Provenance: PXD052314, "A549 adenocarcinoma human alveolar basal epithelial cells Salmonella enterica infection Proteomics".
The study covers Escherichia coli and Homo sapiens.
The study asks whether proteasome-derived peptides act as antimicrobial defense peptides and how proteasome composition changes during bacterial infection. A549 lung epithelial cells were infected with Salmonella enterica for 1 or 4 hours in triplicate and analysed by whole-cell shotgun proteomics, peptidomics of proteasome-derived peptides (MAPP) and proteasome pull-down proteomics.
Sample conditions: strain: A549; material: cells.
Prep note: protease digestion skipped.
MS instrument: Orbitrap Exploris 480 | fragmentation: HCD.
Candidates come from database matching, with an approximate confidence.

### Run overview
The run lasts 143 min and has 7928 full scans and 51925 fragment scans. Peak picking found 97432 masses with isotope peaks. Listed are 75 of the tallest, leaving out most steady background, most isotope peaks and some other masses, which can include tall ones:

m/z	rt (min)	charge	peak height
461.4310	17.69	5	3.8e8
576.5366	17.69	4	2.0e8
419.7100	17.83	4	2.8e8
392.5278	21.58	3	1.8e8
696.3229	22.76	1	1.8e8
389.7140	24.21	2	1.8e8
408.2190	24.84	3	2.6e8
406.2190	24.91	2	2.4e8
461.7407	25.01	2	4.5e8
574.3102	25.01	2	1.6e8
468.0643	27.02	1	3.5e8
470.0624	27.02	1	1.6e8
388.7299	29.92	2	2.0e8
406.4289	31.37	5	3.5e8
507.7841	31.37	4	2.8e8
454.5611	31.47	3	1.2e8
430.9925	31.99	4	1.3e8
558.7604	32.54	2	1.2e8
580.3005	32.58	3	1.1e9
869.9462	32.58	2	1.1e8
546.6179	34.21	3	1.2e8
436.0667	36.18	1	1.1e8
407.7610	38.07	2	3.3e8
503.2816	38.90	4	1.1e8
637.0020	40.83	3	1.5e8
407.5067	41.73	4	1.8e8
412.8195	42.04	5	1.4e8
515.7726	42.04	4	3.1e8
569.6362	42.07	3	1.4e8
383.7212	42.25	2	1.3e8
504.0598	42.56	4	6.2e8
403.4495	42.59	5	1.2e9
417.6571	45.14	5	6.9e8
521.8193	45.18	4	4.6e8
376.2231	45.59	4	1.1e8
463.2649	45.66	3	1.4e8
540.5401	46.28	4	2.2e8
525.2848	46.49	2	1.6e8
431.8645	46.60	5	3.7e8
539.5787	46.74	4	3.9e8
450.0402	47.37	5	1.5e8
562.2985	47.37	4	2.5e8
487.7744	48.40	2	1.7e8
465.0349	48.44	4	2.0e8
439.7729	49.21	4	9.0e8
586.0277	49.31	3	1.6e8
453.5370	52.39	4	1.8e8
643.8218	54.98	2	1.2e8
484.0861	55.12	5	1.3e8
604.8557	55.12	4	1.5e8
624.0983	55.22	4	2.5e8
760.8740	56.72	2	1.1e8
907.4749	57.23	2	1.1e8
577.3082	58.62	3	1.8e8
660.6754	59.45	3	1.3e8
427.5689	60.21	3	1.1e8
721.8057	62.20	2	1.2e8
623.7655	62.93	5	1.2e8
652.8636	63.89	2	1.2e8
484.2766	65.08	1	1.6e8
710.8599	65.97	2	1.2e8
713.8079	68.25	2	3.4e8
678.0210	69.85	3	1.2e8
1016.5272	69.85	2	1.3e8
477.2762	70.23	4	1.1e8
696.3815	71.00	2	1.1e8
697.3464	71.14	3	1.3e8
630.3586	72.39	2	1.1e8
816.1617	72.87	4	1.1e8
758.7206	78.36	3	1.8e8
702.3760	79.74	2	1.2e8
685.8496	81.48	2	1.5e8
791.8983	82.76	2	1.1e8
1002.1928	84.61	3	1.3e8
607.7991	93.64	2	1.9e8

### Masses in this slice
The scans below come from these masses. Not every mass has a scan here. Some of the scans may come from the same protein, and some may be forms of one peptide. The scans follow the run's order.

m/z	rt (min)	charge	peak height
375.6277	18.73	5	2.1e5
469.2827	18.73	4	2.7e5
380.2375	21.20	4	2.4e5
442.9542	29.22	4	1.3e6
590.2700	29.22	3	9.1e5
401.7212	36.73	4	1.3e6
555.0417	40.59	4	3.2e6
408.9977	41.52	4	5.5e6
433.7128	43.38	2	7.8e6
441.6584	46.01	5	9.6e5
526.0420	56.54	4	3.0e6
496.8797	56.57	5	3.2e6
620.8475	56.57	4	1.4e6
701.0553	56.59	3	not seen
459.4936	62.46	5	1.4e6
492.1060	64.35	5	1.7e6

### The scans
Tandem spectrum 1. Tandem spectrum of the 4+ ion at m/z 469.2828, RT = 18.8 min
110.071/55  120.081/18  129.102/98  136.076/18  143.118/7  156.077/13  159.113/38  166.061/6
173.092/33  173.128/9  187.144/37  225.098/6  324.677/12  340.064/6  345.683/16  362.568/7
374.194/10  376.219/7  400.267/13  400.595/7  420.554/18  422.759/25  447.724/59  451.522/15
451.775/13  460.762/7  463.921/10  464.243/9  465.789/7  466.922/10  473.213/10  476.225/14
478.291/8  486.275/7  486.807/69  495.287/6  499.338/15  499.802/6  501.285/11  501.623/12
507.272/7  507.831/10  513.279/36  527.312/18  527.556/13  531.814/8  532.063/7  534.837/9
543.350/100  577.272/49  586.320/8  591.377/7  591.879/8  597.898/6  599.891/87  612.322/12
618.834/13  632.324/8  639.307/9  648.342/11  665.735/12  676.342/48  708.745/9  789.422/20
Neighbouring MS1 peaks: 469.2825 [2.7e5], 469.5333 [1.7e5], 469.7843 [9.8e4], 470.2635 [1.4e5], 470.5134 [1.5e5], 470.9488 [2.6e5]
Annotated peaks: 422.759 is y_7^2, 486.807 is y_8^2 +K, 543.350 is y_9^2 +L, 362.568 is y_9^3, 599.891 is y_10^2 +L, 400.267 is y_10^3, 476.225 is b_4, 577.272 is b_5 +T, 676.342 is b_6 +V, 789.422 is b_7 +L, 478.291 is y_8-NH3^2, 534.837 is y_9-NH3^2, 591.377 is y_10-NH3^2, 648.342 is a_6, 120.081 is Imm-F, 591.879 is y_10-NH3^2 M+1
ID: FRGDTVLLKGKKRREA
Assignment confidence: probable
Also possible: none
Protein: Transitional endoplasmic reticulum ATPase (VCP, P55072)

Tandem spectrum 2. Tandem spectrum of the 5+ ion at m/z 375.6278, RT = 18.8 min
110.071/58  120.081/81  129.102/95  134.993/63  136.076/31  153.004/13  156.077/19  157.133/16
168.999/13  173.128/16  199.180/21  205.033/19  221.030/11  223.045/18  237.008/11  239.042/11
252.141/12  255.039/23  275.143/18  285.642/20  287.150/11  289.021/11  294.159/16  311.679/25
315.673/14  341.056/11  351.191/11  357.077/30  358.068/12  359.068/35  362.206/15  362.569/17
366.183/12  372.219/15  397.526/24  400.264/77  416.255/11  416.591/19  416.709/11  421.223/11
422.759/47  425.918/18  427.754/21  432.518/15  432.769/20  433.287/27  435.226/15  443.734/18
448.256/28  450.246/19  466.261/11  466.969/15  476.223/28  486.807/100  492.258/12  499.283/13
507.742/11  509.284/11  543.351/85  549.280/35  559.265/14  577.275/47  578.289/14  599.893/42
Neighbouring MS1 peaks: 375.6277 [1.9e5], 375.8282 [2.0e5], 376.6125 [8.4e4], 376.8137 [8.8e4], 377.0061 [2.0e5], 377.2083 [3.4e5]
The same neutral mass as scan 1, at another charge and at about the same time. Shared peaks include that scan's b_4, b_5, y_7^2, y_8^2, y_9^2, y_9^3, y_10^2 and y_10^3.
Annotated peaks: 422.759 is y_7^2, 486.807 is y_8^2 +K, 543.351 is y_9^2 +L, 362.569 is y_9^3, 599.893 is y_10^2 +L, 400.264 is y_10^3, 433.287 is y_11^3 +V, 466.969 is y_12^3 +T, 476.223 is b_4, 577.275 is b_5 +T, 287.150 is b_2-NH3, 559.265 is b_5-H2O, 549.280 is a_5, 372.219 is prec-NH3^5, 120.081 is Imm-F
ID: FRGDTVLLKGKKRREA
Assignment confidence: probable
Also possible: none
Protein: Transitional endoplasmic reticulum ATPase (VCP, P55072)

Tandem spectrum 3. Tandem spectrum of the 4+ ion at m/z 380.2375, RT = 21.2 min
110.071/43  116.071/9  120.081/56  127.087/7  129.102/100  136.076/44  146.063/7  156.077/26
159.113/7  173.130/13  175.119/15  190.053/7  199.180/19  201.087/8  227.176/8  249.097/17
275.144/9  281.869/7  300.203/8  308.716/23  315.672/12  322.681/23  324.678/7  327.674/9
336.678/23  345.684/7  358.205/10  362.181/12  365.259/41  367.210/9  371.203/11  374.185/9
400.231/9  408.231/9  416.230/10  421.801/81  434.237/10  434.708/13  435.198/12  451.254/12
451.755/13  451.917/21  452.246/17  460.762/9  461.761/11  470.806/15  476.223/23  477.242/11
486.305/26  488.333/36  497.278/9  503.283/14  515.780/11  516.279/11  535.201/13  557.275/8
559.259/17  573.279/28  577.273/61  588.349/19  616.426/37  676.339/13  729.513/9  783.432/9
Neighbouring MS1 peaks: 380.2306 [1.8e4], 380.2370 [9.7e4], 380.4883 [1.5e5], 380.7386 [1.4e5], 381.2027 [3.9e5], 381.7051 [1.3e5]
Compared with scan 1, the neutral mass is about 356.18 Da lighter. Shared peaks include that scan's b_4, b_5 and b_6. Moved by the same mass, divided by the ion's charge: that scan's y_8^2 to 308.716 (y_5^2 here), y_9^2 to 365.259 (y_6^2 here), y_10^2 to 421.801 (y_7^2 here).
Annotated peaks: 175.119 is y_1 +R, 488.333 is y_4 +GKK, 616.426 is y_5 +K, 308.716 is y_5^2, 729.513 is y_6 +L, 365.259 is y_6^2, 421.801 is y_7^2 +L, 476.223 is b_4, 577.273 is b_5 +T, 676.339 is b_6 +V, 451.755 is b_8^2 +LL, 300.203 is y_5-NH3^2, 559.259 is b_5-H2O, 120.081 is Imm-F
ID: FRGDTVLLKGKKR
Assignment confidence: confident
Also possible: none
Protein: Transitional endoplasmic reticulum ATPase (VCP, P55072)

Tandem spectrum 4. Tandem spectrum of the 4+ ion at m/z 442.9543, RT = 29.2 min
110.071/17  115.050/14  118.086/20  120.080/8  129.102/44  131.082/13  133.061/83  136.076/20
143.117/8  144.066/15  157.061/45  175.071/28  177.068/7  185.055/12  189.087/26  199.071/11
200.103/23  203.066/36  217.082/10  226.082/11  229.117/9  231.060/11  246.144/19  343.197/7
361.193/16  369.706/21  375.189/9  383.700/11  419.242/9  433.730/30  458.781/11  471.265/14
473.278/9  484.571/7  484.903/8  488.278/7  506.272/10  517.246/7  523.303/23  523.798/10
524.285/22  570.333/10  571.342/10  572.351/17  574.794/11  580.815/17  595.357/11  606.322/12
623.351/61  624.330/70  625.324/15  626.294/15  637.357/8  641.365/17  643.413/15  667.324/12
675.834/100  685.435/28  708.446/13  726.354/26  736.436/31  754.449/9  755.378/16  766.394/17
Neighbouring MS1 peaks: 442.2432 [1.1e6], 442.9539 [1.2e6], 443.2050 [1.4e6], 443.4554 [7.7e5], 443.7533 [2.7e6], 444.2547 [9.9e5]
Annotated peaks: 118.086 is y_1 +V, 458.781 is y_7^2, 523.303 is y_8^2 +E, 580.815 is y_9^2 +D, 624.330 is y_10^2 +S, 675.834 is y_11^2 +C, 726.354 is y_12^2 +T, 484.571 is y_12^3, 203.066 is b_2 +SD, 667.324 is y_11-NH3^2, 185.055 is b_2-H2O, 175.071 is a_2, 484.903 is y_12^3 M+1
ID: SDDTCSDEKIRMNRV
Assignment confidence: confident
Also possible: none
Protein: Transitional endoplasmic reticulum ATPase (VCP, P55072)

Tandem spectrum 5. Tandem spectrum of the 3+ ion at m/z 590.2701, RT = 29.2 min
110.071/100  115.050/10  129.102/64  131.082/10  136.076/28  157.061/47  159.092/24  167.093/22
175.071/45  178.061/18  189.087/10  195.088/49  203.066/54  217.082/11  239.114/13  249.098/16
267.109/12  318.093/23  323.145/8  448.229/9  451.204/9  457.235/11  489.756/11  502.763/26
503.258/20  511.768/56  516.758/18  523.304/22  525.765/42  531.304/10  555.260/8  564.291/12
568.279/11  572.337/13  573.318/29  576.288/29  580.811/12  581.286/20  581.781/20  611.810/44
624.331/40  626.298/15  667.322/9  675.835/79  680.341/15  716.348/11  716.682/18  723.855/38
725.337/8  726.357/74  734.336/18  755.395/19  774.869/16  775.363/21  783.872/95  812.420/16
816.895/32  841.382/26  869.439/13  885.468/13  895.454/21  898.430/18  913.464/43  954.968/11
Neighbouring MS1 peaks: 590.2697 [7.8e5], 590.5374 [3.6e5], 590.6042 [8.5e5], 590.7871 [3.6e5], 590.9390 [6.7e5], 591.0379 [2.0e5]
Same neutral mass as scan 4, at another charge and at about the same time. Recurring here: that scan's b_2, y_8^2, y_9^2, y_10^2, y_11^2 and y_12^2.
Annotated peaks: 523.304 is y_8^2, 580.811 is y_9^2 +D, 624.331 is y_10^2 +S, 675.835 is y_11^2 +C, 726.357 is y_12^2 +T, 783.872 is y_13^2 +D, 841.382 is y_14^2 +D, 203.066 is b_2 +SD, 318.093 is b_3 +D, 667.322 is y_11-NH3^2, 774.869 is y_13-H2O^2, 775.363 is y_13-NH3^2, 175.071 is a_2
ID: SDDTCSDEKIRMNRV
Assignment confidence: confident
Also possible: none
Protein: Transitional endoplasmic reticulum ATPase (VCP, P55072)

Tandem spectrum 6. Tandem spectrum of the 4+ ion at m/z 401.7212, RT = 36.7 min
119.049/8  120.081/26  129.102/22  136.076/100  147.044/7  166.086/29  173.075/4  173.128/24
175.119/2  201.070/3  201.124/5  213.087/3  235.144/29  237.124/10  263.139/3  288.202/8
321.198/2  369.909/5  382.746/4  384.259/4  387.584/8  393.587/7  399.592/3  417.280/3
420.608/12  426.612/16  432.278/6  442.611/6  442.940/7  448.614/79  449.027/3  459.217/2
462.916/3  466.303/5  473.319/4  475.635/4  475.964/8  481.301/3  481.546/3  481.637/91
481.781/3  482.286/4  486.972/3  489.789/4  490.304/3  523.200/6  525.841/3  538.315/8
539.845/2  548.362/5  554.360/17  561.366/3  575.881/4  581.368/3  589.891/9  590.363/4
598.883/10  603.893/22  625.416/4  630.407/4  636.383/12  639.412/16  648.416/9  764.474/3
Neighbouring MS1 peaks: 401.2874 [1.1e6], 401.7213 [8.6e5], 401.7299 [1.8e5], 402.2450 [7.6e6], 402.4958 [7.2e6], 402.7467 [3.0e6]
Annotated peaks: 288.202 is y_2 +RI, 473.319 is y_4 +GK, 636.383 is y_5 +Y, 764.474 is y_6 +K, 382.746 is y_6^2, 432.278 is y_7^2 +V, 489.789 is y_8^2 +D, 538.315 is y_9^2 +P, 201.124 is b_2 +SI, 173.128 is a_2, 136.076 is Imm-Y
ID: SIQPCPDVKYGKRI
Assignment confidence: confident
Also possible: none
Protein: Transitional endoplasmic reticulum ATPase (VCP, P55072)

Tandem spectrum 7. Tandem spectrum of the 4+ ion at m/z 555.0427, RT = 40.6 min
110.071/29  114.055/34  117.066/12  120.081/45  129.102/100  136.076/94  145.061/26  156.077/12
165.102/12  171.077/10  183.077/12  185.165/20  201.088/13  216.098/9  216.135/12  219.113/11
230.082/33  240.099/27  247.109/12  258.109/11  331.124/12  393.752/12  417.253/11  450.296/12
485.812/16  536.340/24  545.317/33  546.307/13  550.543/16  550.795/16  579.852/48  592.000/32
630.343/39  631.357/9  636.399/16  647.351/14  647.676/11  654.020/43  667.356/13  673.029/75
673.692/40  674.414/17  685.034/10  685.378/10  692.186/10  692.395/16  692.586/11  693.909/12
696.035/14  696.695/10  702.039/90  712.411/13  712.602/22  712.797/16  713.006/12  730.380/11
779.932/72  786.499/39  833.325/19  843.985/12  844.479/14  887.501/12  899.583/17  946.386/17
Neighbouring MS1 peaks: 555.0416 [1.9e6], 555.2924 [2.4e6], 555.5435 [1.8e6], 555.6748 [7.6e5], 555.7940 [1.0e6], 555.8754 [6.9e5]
Annotated peaks: 417.253 is y_3 +KNR, 545.317 is y_4 +Q, 786.499 is y_6 +LK, 393.752 is y_6^2, 899.583 is y_7 +I, 450.296 is y_7^2, 485.812 is y_8^2 +A, 536.340 is y_9^2 +T, 579.852 is y_10^2 +S, 636.399 is y_11^2 +L, 693.909 is y_12^2 +D, 779.932 is y_14^2 +GD, 843.985 is y_15^2 +K, 887.501 is y_16^2 +S, 592.000 is y_16^3, 630.343 is y_17^3 +D, 654.020 is y_18^3 +A, 673.029 is y_19^3 +G, 702.039 is y_20^3 +S, 114.055 is b_1 +(+42.01)-A, 201.088 is b_2 +S, 258.109 is b_3 +G, 946.386 is b_10, 183.077 is b_2-H2O, 240.099 is b_3-H2O, 550.543 is prec-H2O^4, 117.066 is internal SG-CO, 145.061 is internal SG, 216.098 is internal SGA, 216.135 is internal SK, 331.124 is internal SGAD, 550.795 is prec-H2O^4 M+1
ID: (+42.01)-ASGADSKGDDLSTAILKQKNR
Assignment confidence: confident
Also possible: none
Protein: Transitional endoplasmic reticulum ATPase (VCP, P55072)

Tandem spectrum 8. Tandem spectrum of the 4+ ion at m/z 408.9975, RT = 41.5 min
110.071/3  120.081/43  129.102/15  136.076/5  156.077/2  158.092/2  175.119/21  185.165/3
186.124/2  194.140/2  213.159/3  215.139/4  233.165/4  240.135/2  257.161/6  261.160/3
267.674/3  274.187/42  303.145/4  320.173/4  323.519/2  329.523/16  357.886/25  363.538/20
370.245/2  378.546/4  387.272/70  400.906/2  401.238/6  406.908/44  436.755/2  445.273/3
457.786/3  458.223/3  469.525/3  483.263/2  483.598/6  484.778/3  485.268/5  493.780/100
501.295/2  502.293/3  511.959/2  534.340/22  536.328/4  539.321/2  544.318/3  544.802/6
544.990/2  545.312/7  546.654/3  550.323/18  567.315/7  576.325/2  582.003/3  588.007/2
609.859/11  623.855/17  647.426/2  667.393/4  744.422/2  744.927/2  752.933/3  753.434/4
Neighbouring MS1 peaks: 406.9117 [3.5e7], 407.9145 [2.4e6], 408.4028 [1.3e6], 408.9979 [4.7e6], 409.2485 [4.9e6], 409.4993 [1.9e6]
Annotated peaks: 175.119 is y_1 +R, 274.187 is y_2 +V, 387.272 is y_3 +L, 194.140 is y_3^2, 534.340 is y_4 +F, 267.674 is y_4^2, 647.426 is y_5 +I, 320.173 is b_2 +YR, 493.780 is b_8^2, 329.523 is b_8^3, 550.323 is b_9^2 +I, 623.855 is b_10^2 +F, 158.092 is y_1-NH3, 257.161 is y_2-NH3, 370.245 is y_3-NH3, 401.238 is y_7-H2O^2, 303.145 is b_2-NH3, 484.778 is b_8-H2O^2, 485.268 is b_8-NH3^2, 185.165 is internal LV-CO, 186.124 is internal KG, 213.159 is internal LV, 233.165 is internal IF-CO, 261.160 is internal IF, 667.393 is internal PIRKGD, 120.081 is Imm-F, 136.076 is Imm-Y
ID: YRPIRKGDIFLVR
Assignment confidence: confident
Also possible: none
Protein: Transitional endoplasmic reticulum ATPase (VCP, P55072)

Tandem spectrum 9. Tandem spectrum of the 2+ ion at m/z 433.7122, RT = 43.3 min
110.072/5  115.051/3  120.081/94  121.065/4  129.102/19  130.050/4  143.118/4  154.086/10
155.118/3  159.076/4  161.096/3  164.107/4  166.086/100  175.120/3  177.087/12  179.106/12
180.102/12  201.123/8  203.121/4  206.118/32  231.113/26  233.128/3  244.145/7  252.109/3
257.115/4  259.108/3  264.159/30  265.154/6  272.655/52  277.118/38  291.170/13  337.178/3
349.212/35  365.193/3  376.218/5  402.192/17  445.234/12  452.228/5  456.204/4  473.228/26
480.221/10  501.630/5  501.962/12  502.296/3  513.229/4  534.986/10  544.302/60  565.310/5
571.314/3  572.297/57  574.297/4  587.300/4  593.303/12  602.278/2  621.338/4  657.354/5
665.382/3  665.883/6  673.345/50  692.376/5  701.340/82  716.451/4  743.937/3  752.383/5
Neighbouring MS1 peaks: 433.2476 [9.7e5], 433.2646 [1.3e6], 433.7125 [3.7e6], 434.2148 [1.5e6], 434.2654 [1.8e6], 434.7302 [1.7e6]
Annotated peaks: 166.086 is y_1 +F, 621.338 is y_5, 752.383 is y_6 +M, 115.051 is b_2 +GG, 402.192 is b_4 +MR, 473.228 is b_5 +A, 572.297 is b_6 +V, 701.340 is b_7 +E, 277.118 is y_2-H2O, 456.204 is b_5-NH3, 445.234 is a_5, 544.302 is a_6, 673.345 is a_7, 120.081 is Imm-F
ID: GGMRAVEF
Assignment confidence: confident
Also possible: none
Protein: Transitional endoplasmic reticulum ATPase (VCP, P55072)

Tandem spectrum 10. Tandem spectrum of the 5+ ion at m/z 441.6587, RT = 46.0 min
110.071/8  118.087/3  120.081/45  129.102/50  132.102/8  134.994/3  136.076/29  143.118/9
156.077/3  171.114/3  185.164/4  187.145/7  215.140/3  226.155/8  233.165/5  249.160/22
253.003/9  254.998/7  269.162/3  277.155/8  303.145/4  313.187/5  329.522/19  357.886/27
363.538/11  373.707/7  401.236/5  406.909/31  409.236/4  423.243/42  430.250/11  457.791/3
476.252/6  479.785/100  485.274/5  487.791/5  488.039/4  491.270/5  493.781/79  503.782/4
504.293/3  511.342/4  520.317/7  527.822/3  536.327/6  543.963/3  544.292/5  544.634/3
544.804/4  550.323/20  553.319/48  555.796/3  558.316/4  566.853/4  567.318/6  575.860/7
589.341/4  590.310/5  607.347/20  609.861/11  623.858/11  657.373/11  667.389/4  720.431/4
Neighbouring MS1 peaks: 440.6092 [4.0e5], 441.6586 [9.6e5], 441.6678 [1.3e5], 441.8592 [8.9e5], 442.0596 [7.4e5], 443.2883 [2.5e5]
Compared with scan 8, this peptide measures about 571.30 Da heavier. Shared peaks include that scan's b_8^2, b_8^3, b_9^2 and b_10^2. Shifted by that mass, divided by the ion's charge: scan 8's y_3^2 to 479.785 (y_9^2 here), y_4^2 to 553.319 (y_10^2 here).
Annotated peaks: 118.087 is y_1 +V, 590.310 is y_6, 373.707 is y_7^2 +R, 423.243 is y_8^2 +V, 479.785 is y_9^2 +L, 553.319 is y_10^2 +F, 609.861 is y_11^2 +I, 406.909 is y_11^3, 493.781 is b_8^2, 329.522 is b_8^3, 550.323 is b_9^2 +I, 623.858 is b_10^2 +F, 171.114 is y_2-H2O, 544.804 is y_10-NH3^2, 303.145 is b_2-NH3, 667.389 is internal PIRKGD, 120.081 is Imm-F, 136.076 is Imm-Y
ID: YRPIRKGDIFLVRGGMRAV
Assignment confidence: probable
Also possible: none
Protein: Transitional endoplasmic reticulum ATPase (VCP, P55072)

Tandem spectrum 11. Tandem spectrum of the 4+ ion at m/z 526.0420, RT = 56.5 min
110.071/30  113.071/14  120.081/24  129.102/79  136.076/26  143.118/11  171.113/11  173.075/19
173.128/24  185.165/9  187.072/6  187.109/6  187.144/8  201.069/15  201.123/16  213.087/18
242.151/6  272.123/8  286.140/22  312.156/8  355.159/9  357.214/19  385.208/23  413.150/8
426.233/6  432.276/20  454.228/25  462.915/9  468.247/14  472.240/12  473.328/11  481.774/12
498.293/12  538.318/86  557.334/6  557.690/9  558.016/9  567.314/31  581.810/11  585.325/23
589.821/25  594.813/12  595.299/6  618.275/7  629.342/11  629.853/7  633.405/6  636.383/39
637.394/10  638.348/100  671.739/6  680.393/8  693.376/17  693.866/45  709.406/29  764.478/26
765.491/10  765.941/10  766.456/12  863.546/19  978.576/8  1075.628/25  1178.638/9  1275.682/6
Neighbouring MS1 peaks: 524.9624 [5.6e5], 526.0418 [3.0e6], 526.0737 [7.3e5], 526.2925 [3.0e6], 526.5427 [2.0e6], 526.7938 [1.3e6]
Compared with scan 6, the neutral mass is about 497.28 Da heavier. Shared peaks include that scan's y_5, y_6, y_7^2 and y_9^2.
Annotated peaks: 636.383 is y_5, 764.478 is y_6 +K, 863.546 is y_7 +V, 432.276 is y_7^2, 978.576 is y_8 +D, 1075.628 is y_9 +P, 538.318 is y_9^2, 1178.638 is y_10 +C, 589.821 is y_10^2, 1275.682 is y_11 +P, 638.348 is y_11^2, 171.113 is b_2 +LG, 286.140 is b_3 +D, 385.208 is b_4 +V, 498.293 is b_5 +I, 585.325 is b_6 +S, 629.342 is y_11-H2O^2, 693.376 is y_12-H2O^2, 693.866 is y_12-NH3^2, 567.314 is b_6-H2O, 680.393 is b_7-H2O, 143.118 is a_2, 357.214 is a_4, 173.075 is internal PC-CO, 173.128 is internal IS-CO, 201.069 is internal PC, 201.123 is internal IS, 213.087 is internal PD, 242.151 is internal IQ, 272.123 is internal GDV, 312.156 is internal PDV, 413.150 is internal PCPD, 426.233 is internal SIQP, 136.076 is Imm-Y
ID: LGDVISIQPCPDVKYGKRI
Assignment confidence: confident
Also possible: none
Protein: Transitional endoplasmic reticulum ATPase (VCP, P55072)

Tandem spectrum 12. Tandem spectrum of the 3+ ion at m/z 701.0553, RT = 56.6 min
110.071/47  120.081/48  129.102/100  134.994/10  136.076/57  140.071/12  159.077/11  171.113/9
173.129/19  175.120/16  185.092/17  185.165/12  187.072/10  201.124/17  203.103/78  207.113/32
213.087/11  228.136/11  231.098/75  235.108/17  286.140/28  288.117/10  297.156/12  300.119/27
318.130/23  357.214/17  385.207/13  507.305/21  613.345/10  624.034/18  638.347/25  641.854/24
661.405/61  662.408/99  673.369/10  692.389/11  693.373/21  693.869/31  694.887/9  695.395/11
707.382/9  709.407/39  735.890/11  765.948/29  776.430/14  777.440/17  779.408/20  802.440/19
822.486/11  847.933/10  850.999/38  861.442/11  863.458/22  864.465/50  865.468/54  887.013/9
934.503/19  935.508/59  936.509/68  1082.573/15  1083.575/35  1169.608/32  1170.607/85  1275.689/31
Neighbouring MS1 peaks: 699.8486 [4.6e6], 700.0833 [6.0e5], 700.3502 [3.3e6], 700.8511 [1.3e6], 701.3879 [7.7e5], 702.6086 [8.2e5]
Same neutral mass as scan 11, at another charge and at about the same time. Recurring here: scan 11's b_2, b_3, b_4, y_11 and y_11^2.
Annotated peaks: 1275.689 is y_11, 638.347 is y_11^2, 802.440 is y_14^2 +SIQ, 171.113 is b_2 +LG, 286.140 is b_3 +D, 385.207 is b_4 +V, 693.373 is y_12-H2O^2, 693.869 is y_12-NH3^2, 357.214 is a_4, 136.076 is Imm-Y
ID: LGDVISIQPCPDVKYGKRI
Assignment confidence: probable
Also possible: none
Protein: Transitional endoplasmic reticulum ATPase (VCP, P55072)

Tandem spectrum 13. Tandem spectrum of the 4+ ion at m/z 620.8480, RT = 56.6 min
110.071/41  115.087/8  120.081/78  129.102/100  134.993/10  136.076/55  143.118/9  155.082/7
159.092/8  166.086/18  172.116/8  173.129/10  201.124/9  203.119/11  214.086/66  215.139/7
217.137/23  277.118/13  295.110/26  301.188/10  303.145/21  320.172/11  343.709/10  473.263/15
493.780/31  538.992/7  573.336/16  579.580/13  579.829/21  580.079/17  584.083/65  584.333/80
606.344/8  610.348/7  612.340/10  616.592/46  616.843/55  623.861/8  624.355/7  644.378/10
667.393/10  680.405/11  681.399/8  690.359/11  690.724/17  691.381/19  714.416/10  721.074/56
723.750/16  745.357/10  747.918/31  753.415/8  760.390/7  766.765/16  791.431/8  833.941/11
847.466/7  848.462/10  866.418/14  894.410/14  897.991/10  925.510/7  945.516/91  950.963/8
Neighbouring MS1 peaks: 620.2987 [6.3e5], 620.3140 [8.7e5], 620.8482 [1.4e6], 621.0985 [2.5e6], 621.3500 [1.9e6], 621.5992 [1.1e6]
Against scan 10, the neutral mass is about 276.11 Da heavier. Recurring here: scan 10's b_8^2 and b_10^2. Shifted by that mass, divided by the ion's charge: that scan's y_6 to 866.418 (y_8 here), y_10^2 to 691.381 (y_12^2 here), y_11^2 to 747.918 (y_13^2 here).
Annotated peaks: 166.086 is y_1 +F, 866.418 is y_8, 691.381 is y_12^2, 747.918 is y_13^2 +I, 833.941 is y_15^2 +GD, 897.991 is y_16^2 +K, 721.074 is y_19^3 +PIR, 580.079 is y_20^4 +R, 320.172 is b_2 +YR, 343.709 is b_5^2 +PIR, 493.780 is b_8^2 +KGD, 623.861 is b_10^2 +IF, 680.405 is b_11^2 +L, 538.992 is b_13^3 +VR, 277.118 is y_2-H2O, 303.145 is b_2-NH3, 616.592 is prec-NH3^4, 667.393 is internal PIRKGD, 120.081 is Imm-F, 136.076 is Imm-Y, 616.843 is prec-NH3^4 M+1
ID: YRPIRKGDIFLVRGGMRAVEF
Assignment confidence: probable
Also possible: none
Protein: Transitional endoplasmic reticulum ATPase (VCP, P55072)

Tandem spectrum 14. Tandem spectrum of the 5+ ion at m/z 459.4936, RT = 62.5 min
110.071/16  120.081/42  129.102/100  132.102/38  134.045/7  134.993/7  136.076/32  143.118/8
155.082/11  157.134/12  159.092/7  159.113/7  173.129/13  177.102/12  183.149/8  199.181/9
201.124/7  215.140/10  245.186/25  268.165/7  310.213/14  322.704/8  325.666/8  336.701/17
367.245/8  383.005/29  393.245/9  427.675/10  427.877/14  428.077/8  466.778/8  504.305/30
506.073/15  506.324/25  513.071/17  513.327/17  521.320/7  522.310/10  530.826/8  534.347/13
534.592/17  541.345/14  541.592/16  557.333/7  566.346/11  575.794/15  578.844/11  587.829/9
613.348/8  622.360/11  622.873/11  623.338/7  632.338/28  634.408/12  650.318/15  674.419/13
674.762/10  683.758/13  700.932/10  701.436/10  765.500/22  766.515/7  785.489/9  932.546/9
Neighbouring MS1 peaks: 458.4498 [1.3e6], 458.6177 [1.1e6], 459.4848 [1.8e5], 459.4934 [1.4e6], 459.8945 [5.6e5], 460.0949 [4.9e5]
Annotated peaks: 132.102 is y_1 +L, 245.186 is y_2 +L, 765.500 is y_7, 367.245 is b_3 +PLR, 504.305 is b_4 +H, 201.124 is b_5^3 +P, 336.701 is b_6^2 +A, 393.245 is b_7^2 +L, 932.546 is b_8 +F, 466.778 is b_8^2, 530.826 is b_9^2 +K, 566.346 is b_10^2 +A, 700.932 is b_13^2 +IGV, 683.758 is b_19^3, 522.310 is b_9-NH3^2, 557.333 is b_10-H2O^2, 183.149 is a_2, 521.320 is internal PPRGI, 634.408 is internal PPRGIL, 110.071 is Imm-H, 120.081 is Imm-F, 701.436 is b_13^2 M+1
ID: PLRHPALFKAIGVKPPRGILL
Assignment confidence: confident
Also possible: none
Protein: Transitional endoplasmic reticulum ATPase (VCP, P55072)

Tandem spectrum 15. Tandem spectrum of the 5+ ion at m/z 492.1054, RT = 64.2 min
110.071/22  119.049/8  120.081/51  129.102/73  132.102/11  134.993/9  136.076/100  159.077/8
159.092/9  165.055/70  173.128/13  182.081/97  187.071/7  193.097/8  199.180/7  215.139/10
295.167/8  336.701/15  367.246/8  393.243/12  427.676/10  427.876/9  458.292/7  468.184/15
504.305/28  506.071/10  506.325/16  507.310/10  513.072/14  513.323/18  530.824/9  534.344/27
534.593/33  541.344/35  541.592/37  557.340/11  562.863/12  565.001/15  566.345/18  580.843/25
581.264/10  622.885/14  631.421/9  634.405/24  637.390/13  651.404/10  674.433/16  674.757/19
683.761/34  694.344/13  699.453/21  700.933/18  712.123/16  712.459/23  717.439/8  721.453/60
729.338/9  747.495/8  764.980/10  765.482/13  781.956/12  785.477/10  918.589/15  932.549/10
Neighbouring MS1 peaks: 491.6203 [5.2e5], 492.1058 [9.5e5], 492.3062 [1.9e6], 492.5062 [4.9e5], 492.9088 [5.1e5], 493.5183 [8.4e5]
Relative to scan 14, the neutral mass is about 163.06 Da heavier. Shared peaks include that scan's b_4, b_6^2, b_7^2, b_8, b_9^2, b_10^2, b_13^2 and b_19^3. Moved by the same mass: that scan's y_1 to 295.167 (y_2 here).
Annotated peaks: 182.081 is y_1 +Y, 295.167 is y_2 +L, 367.246 is b_3 +PLR, 504.305 is b_4 +H, 336.701 is b_6^2 +PA, 785.477 is b_7 +L, 393.243 is b_7^2, 932.549 is b_8 +F, 530.824 is b_9^2 +K, 566.345 is b_10^2 +A, 622.885 is b_11^2 +I, 651.404 is b_12^2 +G, 700.933 is b_13^2 +V, 764.980 is b_14^2 +K, 683.761 is b_19^3, 721.453 is b_20^3 +L, 557.340 is b_10-H2O^2, 634.405 is internal PPRGIL, 110.071 is Imm-H, 120.081 is Imm-F, 136.076 is Imm-Y, 765.482 is b_14^2 M+1
ID: PLRHPALFKAIGVKPPRGILLY
Assignment confidence: confident
Also possible: none
Protein: Transitional endoplasmic reticulum ATPase (VCP, P55072)

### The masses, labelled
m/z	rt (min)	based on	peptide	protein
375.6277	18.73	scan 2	FRGDTVLLKGKKRREA	VCP
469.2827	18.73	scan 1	FRGDTVLLKGKKRREA	VCP
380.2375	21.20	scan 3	FRGDTVLLKGKKR	VCP
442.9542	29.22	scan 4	SDDTCSDEKIRMNRV	VCP
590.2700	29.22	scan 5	SDDTCSDEKIRMNRV	VCP
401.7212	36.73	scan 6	SIQPCPDVKYGKRI	VCP
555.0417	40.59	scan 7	(+42.01)-ASGADSKGDDLSTAILKQKNR	VCP
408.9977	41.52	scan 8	YRPIRKGDIFLVR	VCP
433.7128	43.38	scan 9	GGMRAVEF	VCP
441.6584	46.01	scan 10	YRPIRKGDIFLVRGGMRAV	VCP
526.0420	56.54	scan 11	LGDVISIQPCPDVKYGKRI	VCP
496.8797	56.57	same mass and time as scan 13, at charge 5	YRPIRKGDIFLVRGGMRAVEF	VCP
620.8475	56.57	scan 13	YRPIRKGDIFLVRGGMRAVEF	VCP
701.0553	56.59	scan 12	LGDVISIQPCPDVKYGKRI	VCP
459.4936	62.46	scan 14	PLRHPALFKAIGVKPPRGILL	VCP
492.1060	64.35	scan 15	PLRHPALFKAIGVKPPRGILLY	VCP

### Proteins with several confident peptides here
- Scans 1, 2, 3, 4, 5, 6, 7, 8, 9, 10, 11, 12, 13, 14 and 15: 12 peptides of Transitional endoplasmic reticulum ATPase (VCP, P55072). These scans cover residues 2-22, 52-67, 73-87, 96-114, 143-163 and 223-244 of its 806 residues.